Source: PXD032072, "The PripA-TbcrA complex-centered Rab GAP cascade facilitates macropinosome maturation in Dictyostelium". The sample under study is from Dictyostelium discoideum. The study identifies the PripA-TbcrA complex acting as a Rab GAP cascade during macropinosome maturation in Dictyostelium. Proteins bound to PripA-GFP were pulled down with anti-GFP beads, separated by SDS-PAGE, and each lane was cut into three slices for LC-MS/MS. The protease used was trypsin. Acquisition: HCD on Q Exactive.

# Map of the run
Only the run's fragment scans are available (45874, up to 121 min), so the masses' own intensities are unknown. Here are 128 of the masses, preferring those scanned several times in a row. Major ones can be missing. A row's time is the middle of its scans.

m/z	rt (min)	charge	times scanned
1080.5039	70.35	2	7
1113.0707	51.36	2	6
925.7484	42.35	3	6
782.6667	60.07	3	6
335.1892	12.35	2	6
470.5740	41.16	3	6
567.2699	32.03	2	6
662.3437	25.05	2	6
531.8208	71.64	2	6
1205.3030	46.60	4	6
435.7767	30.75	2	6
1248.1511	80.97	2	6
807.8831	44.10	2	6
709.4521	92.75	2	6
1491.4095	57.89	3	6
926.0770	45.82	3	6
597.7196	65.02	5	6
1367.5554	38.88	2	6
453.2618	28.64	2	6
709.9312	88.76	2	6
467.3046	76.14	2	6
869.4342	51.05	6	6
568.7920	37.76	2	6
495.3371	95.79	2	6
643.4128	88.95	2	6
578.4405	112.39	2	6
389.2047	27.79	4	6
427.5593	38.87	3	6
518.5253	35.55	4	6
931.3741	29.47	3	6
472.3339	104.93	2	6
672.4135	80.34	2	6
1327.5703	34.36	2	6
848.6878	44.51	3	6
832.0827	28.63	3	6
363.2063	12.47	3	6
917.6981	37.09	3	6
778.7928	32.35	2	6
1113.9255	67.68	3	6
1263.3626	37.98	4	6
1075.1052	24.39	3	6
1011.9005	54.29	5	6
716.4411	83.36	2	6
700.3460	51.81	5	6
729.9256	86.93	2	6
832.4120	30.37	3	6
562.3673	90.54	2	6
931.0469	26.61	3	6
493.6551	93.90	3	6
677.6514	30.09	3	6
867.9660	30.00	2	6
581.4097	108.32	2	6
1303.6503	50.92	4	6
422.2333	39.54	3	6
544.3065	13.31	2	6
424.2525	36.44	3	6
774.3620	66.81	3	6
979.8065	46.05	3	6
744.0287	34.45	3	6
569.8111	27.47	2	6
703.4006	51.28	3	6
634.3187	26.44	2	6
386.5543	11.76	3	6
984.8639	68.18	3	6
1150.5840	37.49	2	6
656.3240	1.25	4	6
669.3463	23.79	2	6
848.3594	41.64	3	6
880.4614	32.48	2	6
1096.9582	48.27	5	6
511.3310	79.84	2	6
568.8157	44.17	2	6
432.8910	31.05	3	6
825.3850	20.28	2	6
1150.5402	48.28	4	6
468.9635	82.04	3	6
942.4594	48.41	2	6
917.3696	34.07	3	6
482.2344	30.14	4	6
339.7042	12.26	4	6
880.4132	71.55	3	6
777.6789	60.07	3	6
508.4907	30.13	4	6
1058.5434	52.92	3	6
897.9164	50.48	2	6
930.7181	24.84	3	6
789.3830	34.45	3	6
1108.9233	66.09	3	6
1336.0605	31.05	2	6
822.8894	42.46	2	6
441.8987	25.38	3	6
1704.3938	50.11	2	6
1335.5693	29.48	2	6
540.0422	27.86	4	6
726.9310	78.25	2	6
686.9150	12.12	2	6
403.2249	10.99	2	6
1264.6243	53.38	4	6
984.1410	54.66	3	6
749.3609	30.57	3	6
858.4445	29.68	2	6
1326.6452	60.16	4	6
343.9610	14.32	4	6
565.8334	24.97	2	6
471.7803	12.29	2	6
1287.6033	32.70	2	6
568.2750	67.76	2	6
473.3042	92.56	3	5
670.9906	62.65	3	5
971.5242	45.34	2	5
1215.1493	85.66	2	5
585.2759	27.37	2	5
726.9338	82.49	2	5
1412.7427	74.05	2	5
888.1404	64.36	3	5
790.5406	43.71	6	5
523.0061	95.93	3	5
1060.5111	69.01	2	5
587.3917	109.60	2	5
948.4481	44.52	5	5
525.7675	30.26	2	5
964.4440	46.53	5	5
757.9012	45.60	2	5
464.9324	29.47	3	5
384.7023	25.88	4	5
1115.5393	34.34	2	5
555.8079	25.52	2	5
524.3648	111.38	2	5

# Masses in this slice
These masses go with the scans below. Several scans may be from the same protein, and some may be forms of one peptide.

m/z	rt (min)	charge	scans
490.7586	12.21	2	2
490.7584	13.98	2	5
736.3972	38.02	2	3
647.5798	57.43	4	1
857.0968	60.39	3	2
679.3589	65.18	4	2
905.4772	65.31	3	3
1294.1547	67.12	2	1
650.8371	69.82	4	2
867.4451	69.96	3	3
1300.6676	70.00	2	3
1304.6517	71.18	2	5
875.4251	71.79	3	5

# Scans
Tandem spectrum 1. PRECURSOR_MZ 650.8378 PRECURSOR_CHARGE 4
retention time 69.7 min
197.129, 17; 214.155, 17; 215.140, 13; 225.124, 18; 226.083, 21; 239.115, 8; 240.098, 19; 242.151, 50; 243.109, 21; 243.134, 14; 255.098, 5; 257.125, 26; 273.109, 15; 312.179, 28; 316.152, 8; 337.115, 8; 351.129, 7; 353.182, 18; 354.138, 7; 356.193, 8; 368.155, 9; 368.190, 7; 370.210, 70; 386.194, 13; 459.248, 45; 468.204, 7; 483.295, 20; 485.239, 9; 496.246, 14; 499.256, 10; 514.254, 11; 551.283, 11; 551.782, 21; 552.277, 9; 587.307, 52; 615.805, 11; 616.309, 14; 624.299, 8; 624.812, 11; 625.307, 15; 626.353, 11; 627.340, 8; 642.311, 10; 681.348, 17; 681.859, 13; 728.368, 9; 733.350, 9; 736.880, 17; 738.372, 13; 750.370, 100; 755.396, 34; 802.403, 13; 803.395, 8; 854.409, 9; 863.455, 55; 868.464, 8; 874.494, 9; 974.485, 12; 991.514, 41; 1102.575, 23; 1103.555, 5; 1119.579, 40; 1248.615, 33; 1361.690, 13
Putative peptide: IQQIE[Methyl]ELENQLEQQLYQFHR
Posterior probability: 0.80
Lower-ranked matches: IQQIEE[Methyl]LENQLEQQLYQFHR (prob. 0.05)
These differ only in where the modification sits.
Ions assigned, taking the likeliest candidate: a2 = 214.155, internal EL-CO = 215.140, b2-NH3 = 225.124, b2 = 242.151, internal NQ = 243.109, internal EL = 243.134, internal E[Methyl]E-H2O = 255.098, internal QQ = 257.125, internal E[Methyl]E = 273.109, y2 = 312.179, b3-NH3 = 353.182, internal NQL = 356.193, b3 = 370.210, internal IE[Methyl]E = 386.194, y3 = 459.248, b4 = 483.295, internal LENQ = 485.239, internal QLEQ = 499.256, internal QIE[Methyl]E = 514.254, y8-NH3^2 = 551.782, y4 = 587.307, y9-H2O^2 = 615.805, y9-H2O^2 13C = 616.309, y9^2 = 624.812, b5 = 626.353, y10^2 = 681.348, y5-NH3 = 733.350, b6-NH3 = 738.372, y5 = 750.370, b6 = 755.396, y12^2 = 802.403, y6 = 863.455, y7-NH3 = 974.485, y7 = 991.514, y8 = 1119.579, y9 = 1248.615, y10 = 1361.690

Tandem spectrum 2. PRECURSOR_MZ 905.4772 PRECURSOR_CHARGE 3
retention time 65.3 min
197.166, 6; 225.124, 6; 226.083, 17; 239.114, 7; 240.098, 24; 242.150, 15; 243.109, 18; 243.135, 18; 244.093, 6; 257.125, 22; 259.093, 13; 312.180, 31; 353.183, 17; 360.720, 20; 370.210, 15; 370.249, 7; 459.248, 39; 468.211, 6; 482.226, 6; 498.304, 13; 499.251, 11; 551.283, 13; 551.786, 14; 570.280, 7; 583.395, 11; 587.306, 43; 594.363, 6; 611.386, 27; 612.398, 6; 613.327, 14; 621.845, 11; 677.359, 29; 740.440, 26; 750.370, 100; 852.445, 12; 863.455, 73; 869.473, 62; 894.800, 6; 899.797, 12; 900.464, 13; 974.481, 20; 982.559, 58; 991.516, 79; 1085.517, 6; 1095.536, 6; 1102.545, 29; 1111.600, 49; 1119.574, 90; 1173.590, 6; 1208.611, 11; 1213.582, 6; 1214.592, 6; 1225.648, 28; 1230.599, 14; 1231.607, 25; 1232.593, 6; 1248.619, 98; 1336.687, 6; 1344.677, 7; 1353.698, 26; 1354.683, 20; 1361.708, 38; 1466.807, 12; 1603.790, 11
Putative peptide: KIQQIEELENQLEQQLYQFHR
Posterior probability: 0.99
Lower-ranked matches: none
Ions assigned: internal IE-H2O = 225.124, internal EN-H2O = 226.083, internal IQ = 242.150, internal NQ = 243.109, internal IE = 243.135, internal EN = 244.093, internal QQ = 257.125, internal EE = 259.093, y2 = 312.180, internal IQQ = 370.210, b3 = 370.249, y3 = 459.248, b4 = 498.304, internal QQIE = 499.251, y8-NH3^2 = 551.786, y4-NH3 = 570.280, a5 = 583.395, y4 = 587.306, b5-NH3 = 594.363, b5 = 611.386, b10^2 = 613.327, b11^2 = 677.359, b6 = 740.440, y5 = 750.370, b7-NH3 = 852.445, y6 = 863.455, b7 = 869.473, p-NH3^3 = 899.797, y7-NH3 = 974.481, b8 = 982.559, y7 = 991.516, y8-NH3 = 1102.545, b9 = 1111.600, y8 = 1119.574, b10-NH3 = 1208.611, b10 = 1225.648, y9-H2O = 1230.599, y9-NH3 = 1231.607, y9 = 1248.619, b11-NH3 = 1336.687, y10-NH3 = 1344.677, b11 = 1353.698, y10 = 1361.708, b12 = 1466.807, y12 = 1603.790

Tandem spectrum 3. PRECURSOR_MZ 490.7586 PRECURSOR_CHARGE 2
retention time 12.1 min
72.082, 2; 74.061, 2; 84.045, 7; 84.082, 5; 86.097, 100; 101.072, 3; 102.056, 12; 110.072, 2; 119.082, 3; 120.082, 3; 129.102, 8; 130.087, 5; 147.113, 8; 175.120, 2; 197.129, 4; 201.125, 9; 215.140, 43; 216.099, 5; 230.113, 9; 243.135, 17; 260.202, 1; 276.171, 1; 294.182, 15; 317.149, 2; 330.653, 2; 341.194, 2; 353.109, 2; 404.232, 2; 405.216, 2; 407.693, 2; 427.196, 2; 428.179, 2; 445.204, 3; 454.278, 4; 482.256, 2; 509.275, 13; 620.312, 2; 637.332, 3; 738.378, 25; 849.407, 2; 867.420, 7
Putative peptide: LETQSQFK
Posterior probability: 0.99
Lower-ranked matches: none
Ions assigned: immonium T = 74.061, immonium E-H2O = 84.045, immonium K-NH3 = 84.082, immonium L/I = 86.097, immonium Q = 101.072, immonium E = 102.056, immonium F = 120.082, y1-H2O = 129.102, y1-NH3 = 130.087, y1 = 147.113, a2 = 215.140, internal QS = 216.099, internal TQ = 230.113, b2 = 243.135, y2-H2O = 276.171, y2 = 294.182, y3-H2O = 404.232, y3-NH3 = 405.216, internal TQSQ = 445.204, y4 = 509.275, y5-NH3 = 620.312, y5 = 637.332, y6 = 738.378, y7-H2O = 849.407, y7 = 867.420

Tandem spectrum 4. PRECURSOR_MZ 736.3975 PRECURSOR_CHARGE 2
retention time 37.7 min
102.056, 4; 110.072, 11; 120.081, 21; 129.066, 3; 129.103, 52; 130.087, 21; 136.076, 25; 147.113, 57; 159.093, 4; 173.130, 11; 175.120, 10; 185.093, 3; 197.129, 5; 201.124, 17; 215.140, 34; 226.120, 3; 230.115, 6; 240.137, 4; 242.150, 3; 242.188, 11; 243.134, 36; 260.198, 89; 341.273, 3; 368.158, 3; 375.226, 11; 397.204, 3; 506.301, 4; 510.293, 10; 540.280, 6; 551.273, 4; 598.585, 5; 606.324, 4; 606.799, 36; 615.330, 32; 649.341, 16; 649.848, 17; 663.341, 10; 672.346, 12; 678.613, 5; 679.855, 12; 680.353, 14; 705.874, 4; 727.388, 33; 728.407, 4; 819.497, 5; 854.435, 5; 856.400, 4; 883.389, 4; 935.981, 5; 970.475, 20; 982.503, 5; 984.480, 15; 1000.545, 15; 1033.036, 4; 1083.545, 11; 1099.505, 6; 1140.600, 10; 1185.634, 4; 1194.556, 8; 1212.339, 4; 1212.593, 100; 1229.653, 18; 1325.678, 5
Against scan 3, the neutral mass is about 491.28 Da heavier. The peaks in common include that scan's b2 and y1. Shifted by that mass: that scan's y4 to 1000.545 (y8 here), y6 to 1229.653 (y10 here).
Putative peptide: LETQSQFKLDIK with a sodium ion in place of a proton (+21.982 Da) (unlocalised)
Posterior probability: 0.90
Lower-ranked matches: none
Ions assigned: immonium E = 102.056, immonium F = 120.081, y1-H2O = 129.103, y1-NH3 = 130.087, y1 = 147.113, a2 = 215.140, internal TQ = 230.115, y2-H2O = 242.188, b2 = 243.134, y2 = 260.198, y3 = 397.204, y4 = 510.293, y10-H2O^2 = 606.324, b10^2 = 606.799, y10^2 = 615.330, b11^2 = 663.341, y11^2 = 679.855, y11^2 13C = 680.353, p-H2O^2 = 727.388, y8 = 1000.545, b10 = 1212.593, y10 = 1229.653, b11 = 1325.678

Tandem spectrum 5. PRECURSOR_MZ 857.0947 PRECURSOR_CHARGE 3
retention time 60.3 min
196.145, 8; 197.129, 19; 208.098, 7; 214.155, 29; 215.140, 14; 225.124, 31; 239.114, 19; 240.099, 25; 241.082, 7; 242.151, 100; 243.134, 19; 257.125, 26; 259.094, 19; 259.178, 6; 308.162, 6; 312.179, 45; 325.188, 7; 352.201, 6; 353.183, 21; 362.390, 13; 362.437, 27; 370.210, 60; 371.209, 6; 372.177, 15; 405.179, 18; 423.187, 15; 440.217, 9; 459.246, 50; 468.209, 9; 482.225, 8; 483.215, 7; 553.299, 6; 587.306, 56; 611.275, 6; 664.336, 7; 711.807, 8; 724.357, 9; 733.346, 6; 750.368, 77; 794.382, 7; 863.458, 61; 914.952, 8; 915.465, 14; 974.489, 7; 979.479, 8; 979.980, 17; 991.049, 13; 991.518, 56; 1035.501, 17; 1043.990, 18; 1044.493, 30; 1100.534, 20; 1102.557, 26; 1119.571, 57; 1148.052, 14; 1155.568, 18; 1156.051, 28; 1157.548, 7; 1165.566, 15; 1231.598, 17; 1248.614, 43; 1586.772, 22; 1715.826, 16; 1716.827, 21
Putative peptide: no peptide assigned

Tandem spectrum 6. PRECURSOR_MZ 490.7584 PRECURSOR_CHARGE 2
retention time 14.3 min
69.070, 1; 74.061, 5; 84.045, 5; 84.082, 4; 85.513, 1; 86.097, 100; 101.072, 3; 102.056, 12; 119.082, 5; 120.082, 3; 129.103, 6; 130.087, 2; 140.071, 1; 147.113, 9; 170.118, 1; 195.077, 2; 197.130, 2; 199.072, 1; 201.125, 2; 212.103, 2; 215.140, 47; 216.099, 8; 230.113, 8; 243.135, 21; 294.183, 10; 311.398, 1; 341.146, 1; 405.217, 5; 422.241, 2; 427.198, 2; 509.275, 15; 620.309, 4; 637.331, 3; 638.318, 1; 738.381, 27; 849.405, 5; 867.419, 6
The same precursor as scan 3, but 2 min later. Shared peaks include scan 3's b2, y1, y2, y4, y5, y6 and y7.
Putative peptide: LETQSQFK
Posterior probability: 0.99
Lower-ranked matches: none
Ions assigned: immonium T = 74.061, immonium E-H2O = 84.045, immonium K-NH3 = 84.082, immonium L/I = 86.097, immonium Q = 101.072, immonium E = 102.056, immonium F = 120.082, y1-H2O = 129.103, y1-NH3 = 130.087, y1 = 147.113, internal TQ-H2O = 212.103, a2 = 215.140, internal QS = 216.099, internal TQ = 230.113, b2 = 243.135, y2 = 294.183, y3-NH3 = 405.217, y3 = 422.241, y4 = 509.275, y5-NH3 = 620.309, y5 = 637.331, y6 = 738.381, y7-H2O = 849.405, y7 = 867.419

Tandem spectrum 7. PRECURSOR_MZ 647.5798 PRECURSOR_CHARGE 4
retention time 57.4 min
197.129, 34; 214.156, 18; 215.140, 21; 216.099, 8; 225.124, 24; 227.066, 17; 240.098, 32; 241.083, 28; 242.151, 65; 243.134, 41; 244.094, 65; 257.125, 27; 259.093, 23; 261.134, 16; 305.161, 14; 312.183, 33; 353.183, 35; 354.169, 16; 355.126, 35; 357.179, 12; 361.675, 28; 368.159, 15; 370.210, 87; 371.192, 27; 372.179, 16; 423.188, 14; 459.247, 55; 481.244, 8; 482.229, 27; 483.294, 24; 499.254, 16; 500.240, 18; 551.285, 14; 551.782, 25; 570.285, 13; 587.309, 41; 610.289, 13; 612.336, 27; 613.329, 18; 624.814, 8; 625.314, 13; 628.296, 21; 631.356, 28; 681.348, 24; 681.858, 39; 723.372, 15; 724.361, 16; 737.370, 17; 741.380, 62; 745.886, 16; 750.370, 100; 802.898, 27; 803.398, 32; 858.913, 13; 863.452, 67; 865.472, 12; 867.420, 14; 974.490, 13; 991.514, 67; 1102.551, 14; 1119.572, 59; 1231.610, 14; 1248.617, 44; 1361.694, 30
Compared with scan 2, this peptide measures about 127.12 Da lighter. Recurring here: that scan's y3, y4, y5, y6, y7, y8, y9 and y10.
Putative peptide: IQQIEELEN[Deamidated]QLEQQLYQFHR
Posterior probability: 0.65
Lower-ranked matches: IQQIEELENQ[Deamidated]LEQQLYQFHR (prob. 0.35)
These differ only in where the modification sits.
Ions assigned, taking the likeliest candidate: a2 = 214.156, internal IE-CO = 215.140, internal N[Deamidated]Q-CO = 216.099, b2-NH3 = 225.124, internal EE-H2O = 241.083, b2 = 242.151, internal IE = 243.134, internal N[Deamidated]Q = 244.094, internal QQ = 257.125, internal EE = 259.093, y2 = 312.183, b3-NH3 = 353.183, internal IEE-H2O = 354.169, internal N[Deamidated]QL = 357.179, b3 = 370.210, internal QIE = 371.192, internal IEE = 372.179, y3 = 459.247, b4 = 483.294, internal QQIE = 499.254, internal QIEE = 500.240, y8-NH3^2 = 551.782, y4-NH3 = 570.285, y4 = 587.309, b5 = 612.336, y9^2 = 624.814, y10^2 = 681.348, b6-H2O = 723.372, b6 = 741.380, y5 = 750.370, y12^2 = 802.898, y12^2 13C = 803.398, y13-NH3^2 = 858.913, y6 = 863.452, y13^2 = 867.420, y7-NH3 = 974.490, y7 = 991.514, y8-NH3 = 1102.551, y8 = 1119.572, y9 = 1248.617, y10 = 1361.694

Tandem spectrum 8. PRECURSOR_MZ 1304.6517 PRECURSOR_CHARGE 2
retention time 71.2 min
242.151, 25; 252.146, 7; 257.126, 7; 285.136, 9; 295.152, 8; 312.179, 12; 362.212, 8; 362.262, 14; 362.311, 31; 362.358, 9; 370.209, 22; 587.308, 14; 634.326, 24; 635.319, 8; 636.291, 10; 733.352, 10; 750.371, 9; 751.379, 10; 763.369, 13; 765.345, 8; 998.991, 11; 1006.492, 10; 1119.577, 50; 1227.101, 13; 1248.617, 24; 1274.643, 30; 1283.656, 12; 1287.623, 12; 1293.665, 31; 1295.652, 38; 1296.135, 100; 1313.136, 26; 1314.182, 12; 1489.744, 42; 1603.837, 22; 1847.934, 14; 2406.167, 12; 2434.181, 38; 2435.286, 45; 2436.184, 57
Relative to scan 2, this peptide measures about 106.12 Da lighter. Recurring here: scan 2's y2, y4, y5, y8 and y9. Moved by the same mass: scan 2's b6 to 634.326 (b5 here), b7 to 763.369 (b6 here).
Putative peptide: IQQIEELENQLEQQLYQFHR + a sodium ion in place of a proton (+21.982 Da) (site open)
Posterior probability: 0.90
Lower-ranked matches: none
Ions assigned: b2 = 242.151, internal QQ = 257.126, internal FH = 285.136, y2-NH3 = 295.152, y2 = 312.179, b3 = 370.209, y4 = 587.308, b5 = 634.326, y5-NH3 = 733.352, y5 = 750.371, b6 = 763.369, y8 = 1119.577, y9 = 1248.617, p-H2O^2 = 1295.652, p-NH3^2 = 1296.135, b19 = 2434.181

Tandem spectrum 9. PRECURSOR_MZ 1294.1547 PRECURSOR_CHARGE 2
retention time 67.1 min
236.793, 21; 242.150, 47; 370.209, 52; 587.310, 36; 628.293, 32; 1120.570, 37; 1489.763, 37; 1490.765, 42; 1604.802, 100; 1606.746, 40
Putative peptide: IQQIEELENQLEQ[Deamidated]QLYQFHR
Posterior probability: 0.30
Lower-ranked matches: IQQIEELEN[Deamidated]QLEQQLYQFHR (prob. 0.25); IQQIEELENQLEQQ[Deamidated]LYQFHR (prob. 0.25); IQQIEELENQLEQQLYQ[Deamidated]FHR (prob. 0.05)
These differ only in where the modification sits.
Ions assigned, taking the likeliest candidate: b2 = 242.150, b3 = 370.209, y4 = 587.310, y8 = 1120.570, y11 = 1490.765, y12 = 1604.802

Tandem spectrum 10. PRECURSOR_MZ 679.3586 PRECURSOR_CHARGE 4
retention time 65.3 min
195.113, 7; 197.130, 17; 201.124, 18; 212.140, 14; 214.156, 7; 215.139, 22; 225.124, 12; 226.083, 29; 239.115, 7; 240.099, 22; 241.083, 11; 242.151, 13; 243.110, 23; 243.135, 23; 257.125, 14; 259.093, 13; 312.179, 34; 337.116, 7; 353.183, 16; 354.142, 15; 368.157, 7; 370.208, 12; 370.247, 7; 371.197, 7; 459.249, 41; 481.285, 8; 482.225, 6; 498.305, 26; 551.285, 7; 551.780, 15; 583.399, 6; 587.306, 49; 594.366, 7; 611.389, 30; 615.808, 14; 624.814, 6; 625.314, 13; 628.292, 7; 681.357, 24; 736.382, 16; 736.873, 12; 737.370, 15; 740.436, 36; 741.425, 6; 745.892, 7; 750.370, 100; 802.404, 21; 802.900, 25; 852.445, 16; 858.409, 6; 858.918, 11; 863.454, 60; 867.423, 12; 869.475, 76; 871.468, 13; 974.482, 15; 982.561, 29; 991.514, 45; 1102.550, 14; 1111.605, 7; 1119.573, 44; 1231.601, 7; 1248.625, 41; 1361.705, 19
The same neutral mass as scan 2, in a different charge state and at about the same time. Shared peaks include that scan's y3, y4, y5, y6, y7, y8, y9 and y10.
Putative peptide: KIQQIEELENQLEQQLYQFHR
Posterior probability: 0.99
Lower-ranked matches: none
Ions assigned: internal IQ-CO = 214.156, internal IE-CO = 215.139, internal IE-H2O = 225.124, internal EE-H2O = 241.083, internal IQ = 242.151, internal NQ = 243.110, internal IE = 243.135, internal QQ = 257.125, internal EE = 259.093, y2 = 312.179, internal QIE-H2O = 353.183, internal IQQ = 370.208, b3 = 370.247, internal QIE = 371.197, y3 = 459.249, b4-NH3 = 481.285, b4 = 498.305, y8-NH3^2 = 551.780, a5 = 583.399, y4 = 587.306, b5-NH3 = 594.366, b5 = 611.389, y9-H2O^2 = 615.808, y9^2 = 624.814, y10^2 = 681.357, y11-H2O^2 = 736.382, y11-NH3^2 = 736.873, y11-NH3^2 13C = 737.370, b6 = 740.436, y5 = 750.370, y12^2 = 802.404, y12^2 13C = 802.900, b7-NH3 = 852.445, y13-NH3^2 = 858.409, y13-NH3^2 13C = 858.918, y6 = 863.454, b7 = 869.475, y7-NH3 = 974.482, b8 = 982.561, y7 = 991.514, y8-NH3 = 1102.550, b9 = 1111.605, y8 = 1119.573, y9-NH3 = 1231.601, y9 = 1248.625, y10 = 1361.705

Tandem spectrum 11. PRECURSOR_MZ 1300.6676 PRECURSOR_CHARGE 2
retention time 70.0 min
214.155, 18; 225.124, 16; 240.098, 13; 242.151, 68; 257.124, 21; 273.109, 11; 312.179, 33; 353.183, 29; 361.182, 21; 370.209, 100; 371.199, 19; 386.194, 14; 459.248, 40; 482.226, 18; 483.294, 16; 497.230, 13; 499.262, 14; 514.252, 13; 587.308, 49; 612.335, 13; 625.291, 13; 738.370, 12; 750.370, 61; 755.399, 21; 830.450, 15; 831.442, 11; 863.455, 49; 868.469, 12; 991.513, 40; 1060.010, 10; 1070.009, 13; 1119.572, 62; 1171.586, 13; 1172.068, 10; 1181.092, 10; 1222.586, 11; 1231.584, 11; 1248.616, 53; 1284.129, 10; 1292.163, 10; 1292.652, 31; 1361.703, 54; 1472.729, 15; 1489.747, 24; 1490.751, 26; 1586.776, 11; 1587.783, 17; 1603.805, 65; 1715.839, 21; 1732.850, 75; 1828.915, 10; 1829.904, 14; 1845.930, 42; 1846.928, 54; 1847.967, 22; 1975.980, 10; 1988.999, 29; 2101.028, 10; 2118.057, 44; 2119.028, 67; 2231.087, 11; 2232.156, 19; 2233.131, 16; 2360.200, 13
Against scan 8, this peptide measures about 7.97 Da lighter. Recurring here: that scan's b2, b3, y2, y4, y5, y8 and y9. Shifted by that mass: that scan's b6 to 755.399.
Putative peptide: IQQIEE[Methyl]LENQLEQQLYQFHR
Posterior probability: 0.90
Lower-ranked matches: none
Ions assigned: a2 = 214.155, b2-NH3 = 225.124, b2 = 242.151, internal QQ = 257.124, internal EE[Methyl] = 273.109, y2 = 312.179, b3-NH3 = 353.183, b3 = 370.209, internal IEE[Methyl] = 386.194, y3 = 459.248, b4 = 483.294, internal QIEE[Methyl] = 514.252, y4 = 587.308, b5 = 612.335, b6-NH3 = 738.370, y5 = 750.370, b6 = 755.399, y6 = 863.455, y7 = 991.513, y8 = 1119.572, y18-NH3^2 = 1171.586, b10-NH3 = 1222.586, y9-NH3 = 1231.584, y9 = 1248.616, p-NH3^2 = 1292.163, y10 = 1361.703, y11-NH3 = 1472.729, y11 = 1489.747, y11 13C = 1490.751, y12-NH3 = 1586.776, y12-NH3 13C = 1587.783, y12 = 1603.805, y13 = 1732.850, y14-NH3 = 1828.915, y14-NH3 13C = 1829.904, y14 = 1845.930, y14 13C = 1846.928, y15 = 1988.999

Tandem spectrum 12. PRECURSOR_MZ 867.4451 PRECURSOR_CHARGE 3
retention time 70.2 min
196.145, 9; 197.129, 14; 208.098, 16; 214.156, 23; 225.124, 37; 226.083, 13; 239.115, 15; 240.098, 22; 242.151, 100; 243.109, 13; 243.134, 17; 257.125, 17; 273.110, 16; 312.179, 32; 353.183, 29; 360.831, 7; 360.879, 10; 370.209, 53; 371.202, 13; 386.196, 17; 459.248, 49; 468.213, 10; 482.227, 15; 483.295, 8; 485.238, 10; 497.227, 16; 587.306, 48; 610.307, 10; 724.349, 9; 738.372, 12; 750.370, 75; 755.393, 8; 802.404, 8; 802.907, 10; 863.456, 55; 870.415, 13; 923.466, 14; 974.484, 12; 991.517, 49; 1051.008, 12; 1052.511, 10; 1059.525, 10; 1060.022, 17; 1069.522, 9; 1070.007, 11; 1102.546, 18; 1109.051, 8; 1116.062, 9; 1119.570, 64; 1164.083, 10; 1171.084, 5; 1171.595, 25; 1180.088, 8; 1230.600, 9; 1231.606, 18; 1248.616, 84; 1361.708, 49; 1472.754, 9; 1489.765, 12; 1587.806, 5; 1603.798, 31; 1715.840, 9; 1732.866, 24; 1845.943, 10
Putative peptide: IQQIEE[Methyl]LENQLEQQLYQFHR
Posterior probability: 0.45
Lower-ranked matches: IQQIE[Methyl]ELENQLEQQLYQFHR (prob. 0.45)
These differ only in where the modification sits.
Ions assigned, taking the likeliest candidate: a2 = 214.156, b2-NH3 = 225.124, b2 = 242.151, internal NQ = 243.109, internal IE = 243.134, internal QQ = 257.125, internal EE[Methyl] = 273.110, y2 = 312.179, b3-NH3 = 353.183, b3 = 370.209, internal IEE[Methyl] = 386.196, y3 = 459.248, b4 = 483.295, internal LENQ = 485.238, y4 = 587.306, b6-NH3 = 738.372, y5 = 750.370, b6 = 755.393, y12^2 = 802.404, y12^2 13C = 802.907, y6 = 863.456, y14^2 = 923.466, y7-NH3 = 974.484, y7 = 991.517, y16-NH3^2 = 1051.008, y16^2 = 1059.525, y16^2 13C = 1060.022, y8-NH3 = 1102.546, y17^2 = 1116.062, y8 = 1119.570, y18-H2O^2 = 1171.084, y18^2 = 1180.088, y9-H2O = 1230.600, y9-NH3 = 1231.606, y9 = 1248.616, y10 = 1361.708, y11 = 1489.765, y12 = 1603.798, y13-NH3 = 1715.840, y13 = 1732.866, y14 = 1845.943

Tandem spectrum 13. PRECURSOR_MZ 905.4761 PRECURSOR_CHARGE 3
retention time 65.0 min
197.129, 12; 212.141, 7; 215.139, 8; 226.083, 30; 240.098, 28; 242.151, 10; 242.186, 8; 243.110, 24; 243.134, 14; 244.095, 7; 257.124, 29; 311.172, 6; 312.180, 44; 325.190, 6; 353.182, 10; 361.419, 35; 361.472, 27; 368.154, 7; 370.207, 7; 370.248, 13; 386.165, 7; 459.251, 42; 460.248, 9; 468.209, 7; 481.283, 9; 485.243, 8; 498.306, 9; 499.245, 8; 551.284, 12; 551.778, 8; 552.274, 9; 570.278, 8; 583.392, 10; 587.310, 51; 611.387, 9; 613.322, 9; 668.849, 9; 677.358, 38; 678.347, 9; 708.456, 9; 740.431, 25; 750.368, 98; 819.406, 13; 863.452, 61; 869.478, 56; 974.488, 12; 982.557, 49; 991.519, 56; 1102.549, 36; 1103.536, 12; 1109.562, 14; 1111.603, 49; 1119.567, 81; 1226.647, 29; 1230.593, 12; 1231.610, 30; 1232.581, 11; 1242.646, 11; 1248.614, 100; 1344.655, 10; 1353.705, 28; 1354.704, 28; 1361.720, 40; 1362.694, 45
Same neutral mass as scan 10, in a different charge state and at about the same time. The peaks in common include scan 10's y3, y4, y5, y6, y7, y8, y9 and y10.
Putative peptide: KIQQIEELENQLEQQLYQFHR
Posterior probability: 0.99
Lower-ranked matches: none
Ions assigned: internal IE-CO = 215.139, internal EN-H2O = 226.083, internal IQ = 242.151, b2 = 242.186, internal NQ = 243.110, internal IE = 243.134, internal EN = 244.095, internal QQ = 257.124, y2 = 312.180, internal EQQ-H2O = 368.154, internal IQQ = 370.207, b3 = 370.248, internal EQQ = 386.165, y3 = 459.251, b4-NH3 = 481.283, b4 = 498.306, y8-NH3^2 = 551.778, y4-NH3 = 570.278, a5 = 583.392, y4 = 587.310, b5 = 611.387, b10^2 = 613.322, b11-NH3^2 = 668.849, b11^2 = 677.358, b6 = 740.431, y5 = 750.368, y6 = 863.452, b7 = 869.478, y7-NH3 = 974.488, b8 = 982.557, y7 = 991.519, y8-NH3 = 1102.549, b9 = 1111.603, y8 = 1119.567, y9-H2O = 1230.593, y9-NH3 = 1231.610, y9 = 1248.614, y10-NH3 = 1344.655, b11 = 1353.705, b11 13C = 1354.704, y10 = 1361.720

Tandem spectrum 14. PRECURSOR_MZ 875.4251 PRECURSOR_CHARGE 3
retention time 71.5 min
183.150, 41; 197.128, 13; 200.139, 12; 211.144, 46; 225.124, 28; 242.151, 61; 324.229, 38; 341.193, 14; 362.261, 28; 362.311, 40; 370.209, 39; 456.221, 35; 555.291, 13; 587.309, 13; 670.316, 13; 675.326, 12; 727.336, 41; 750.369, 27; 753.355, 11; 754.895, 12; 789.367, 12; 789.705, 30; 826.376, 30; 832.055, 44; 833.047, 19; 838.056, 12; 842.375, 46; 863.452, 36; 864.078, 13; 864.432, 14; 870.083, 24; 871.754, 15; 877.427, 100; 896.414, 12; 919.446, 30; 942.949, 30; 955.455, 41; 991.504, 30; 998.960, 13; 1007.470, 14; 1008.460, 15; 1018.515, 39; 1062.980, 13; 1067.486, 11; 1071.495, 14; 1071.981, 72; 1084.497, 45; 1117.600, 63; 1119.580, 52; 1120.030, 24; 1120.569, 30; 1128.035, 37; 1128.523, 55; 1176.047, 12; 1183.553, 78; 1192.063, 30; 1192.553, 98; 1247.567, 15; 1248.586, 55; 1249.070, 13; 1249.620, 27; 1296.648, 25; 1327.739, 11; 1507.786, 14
Putative peptide: IQQIEELENQLEQQLYQFHR + a calcium ion in place of two protons (+37.947 Da) (site open)
Posterior probability: 0.40
Lower-ranked matches: none
Ions assigned: b2-NH3 = 225.124, b2 = 242.151, b3 = 370.209, y4 = 587.309, y5 = 750.369, y6 = 863.452, y7 = 991.504, y16-NH3^2 = 1062.980, y16^2 = 1071.495, y8 = 1119.580, y17^2 = 1128.035, y18-NH3^2 = 1183.553, y18^2 = 1192.063, y19-NH3^2 = 1247.567

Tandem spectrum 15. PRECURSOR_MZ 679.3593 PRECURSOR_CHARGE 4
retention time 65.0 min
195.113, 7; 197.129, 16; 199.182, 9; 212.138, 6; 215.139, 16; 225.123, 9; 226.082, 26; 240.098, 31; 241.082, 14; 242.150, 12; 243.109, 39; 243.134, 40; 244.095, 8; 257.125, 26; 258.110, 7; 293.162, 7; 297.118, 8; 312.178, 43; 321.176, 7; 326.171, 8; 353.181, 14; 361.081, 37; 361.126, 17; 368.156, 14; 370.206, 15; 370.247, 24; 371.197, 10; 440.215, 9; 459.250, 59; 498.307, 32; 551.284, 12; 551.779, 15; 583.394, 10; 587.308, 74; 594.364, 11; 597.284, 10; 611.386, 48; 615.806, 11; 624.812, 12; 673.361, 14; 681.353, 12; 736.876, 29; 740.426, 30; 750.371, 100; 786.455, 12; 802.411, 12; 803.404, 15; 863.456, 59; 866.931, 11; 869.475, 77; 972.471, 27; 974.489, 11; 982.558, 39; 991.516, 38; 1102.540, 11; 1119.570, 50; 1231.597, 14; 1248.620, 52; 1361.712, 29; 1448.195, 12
The same neutral mass as scan 13, at another charge and at about the same time. Shared peaks include that scan's y3, y4, y5, y6, y7, y8, y9 and y10.
Putative peptide: KIQQIEELENQLEQQLYQFHR
Posterior probability: 0.99
Lower-ranked matches: none
Ions assigned: internal IE-CO = 215.139, internal IE-H2O = 225.123, internal EN-H2O = 226.082, internal EQ-H2O = 240.098, internal IQ = 242.150, internal NQ = 243.109, internal IE = 243.134, internal EN = 244.095, internal QQ = 257.125, internal EQ = 258.110, y2 = 312.178, internal QIE-H2O = 353.181, b3 = 370.247, internal QIE = 371.197, y3 = 459.250, b4 = 498.307, y8-NH3^2 = 551.779, a5 = 583.394, y4 = 587.308, b5-NH3 = 594.364, b5 = 611.386, y9-H2O^2 = 615.806, y9^2 = 624.812, y10^2 = 681.353, y11-NH3^2 = 736.876, b6 = 740.426, y5 = 750.371, y12^2 = 802.411, y6 = 863.456, y13^2 = 866.931, b7 = 869.475, y7-NH3 = 974.489, b8 = 982.558, y7 = 991.516, y8-NH3 = 1102.540, y8 = 1119.570, y9-NH3 = 1231.597, y9 = 1248.620, y10 = 1361.712

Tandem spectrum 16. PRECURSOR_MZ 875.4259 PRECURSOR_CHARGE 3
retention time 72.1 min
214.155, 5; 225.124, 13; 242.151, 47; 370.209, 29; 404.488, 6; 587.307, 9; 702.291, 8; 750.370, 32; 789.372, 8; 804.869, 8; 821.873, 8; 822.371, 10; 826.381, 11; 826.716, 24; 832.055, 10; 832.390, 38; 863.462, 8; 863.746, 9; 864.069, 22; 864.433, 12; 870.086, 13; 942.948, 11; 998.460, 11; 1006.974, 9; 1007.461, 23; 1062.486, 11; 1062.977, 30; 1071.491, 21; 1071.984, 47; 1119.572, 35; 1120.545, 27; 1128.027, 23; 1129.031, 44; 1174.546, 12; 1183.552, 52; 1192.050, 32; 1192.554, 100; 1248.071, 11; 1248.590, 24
Putative peptide: IQQIEELENQLEQQLYQFHR, carrying a calcium ion in place of two protons (+37.947 Da) at an undetermined site
Posterior probability: 0.40
Lower-ranked matches: none
Ions assigned: a2 = 214.155, b2-NH3 = 225.124, b2 = 242.151, b3 = 370.209, y4 = 587.307, y5 = 750.370, y6 = 863.462, y15-NH3^2 = 998.460, y15^2 = 1006.974, y16-H2O^2 = 1062.486, y16-NH3^2 = 1062.977, y16^2 = 1071.491, y16^2 13C = 1071.984, y8 = 1119.572, y17^2 = 1128.027, y18-NH3^2 = 1183.552, y18^2 = 1192.050

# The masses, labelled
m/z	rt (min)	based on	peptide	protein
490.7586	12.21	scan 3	LETQSQFK	DDB_G0275795
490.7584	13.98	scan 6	LETQSQFK	DDB_G0275795
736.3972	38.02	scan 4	LETQSQFKLDIK with a sodium ion in place of a proton (+21.982 Da); the site is not settled	DDB_G0275795
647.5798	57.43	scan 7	IQQIEELEN[Deamidated]QLEQQLYQFHR (site uncertain)	DDB_G0275795
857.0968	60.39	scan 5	unknown	-
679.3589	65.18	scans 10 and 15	KIQQIEELENQLEQQLYQFHR	DDB_G0275795
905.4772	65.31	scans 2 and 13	KIQQIEELENQLEQQLYQFHR	DDB_G0275795
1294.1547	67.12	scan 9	IQQIEELENQLEQ[Deamidated]QLYQFHR (site uncertain)	DDB_G0275795
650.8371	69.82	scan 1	IQQIE[Methyl]ELENQLEQQLYQFHR (site uncertain)	DDB_G0275795
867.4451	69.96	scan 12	IQQIEE[Methyl]LENQLEQQLYQFHR (site uncertain)	DDB_G0275795
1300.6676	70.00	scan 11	IQQIEE[Methyl]LENQLEQQLYQFHR	DDB_G0275795
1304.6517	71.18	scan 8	IQQIEELENQLEQQLYQFHR, carrying a sodium ion in place of a proton (+21.982 Da) at an undetermined site	DDB_G0275795
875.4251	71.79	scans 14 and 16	IQQIEELENQLEQQLYQFHR with a calcium ion in place of two protons (+37.947 Da) (unlocalised) (only a guess)	DDB_G0275795, if the peptide is right

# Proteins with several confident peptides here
- Scans 1, 2, 3, 4, 6, 7, 8, 9, 10, 11, 12, 13 and 15: 4 peptides of PH domain-containing protein DDB_G0275795 (DDB_G0275795, Q1ZXL0). These scans cover residues 698-729 of its 808 residues. Scans 14 and 16 may belong here too.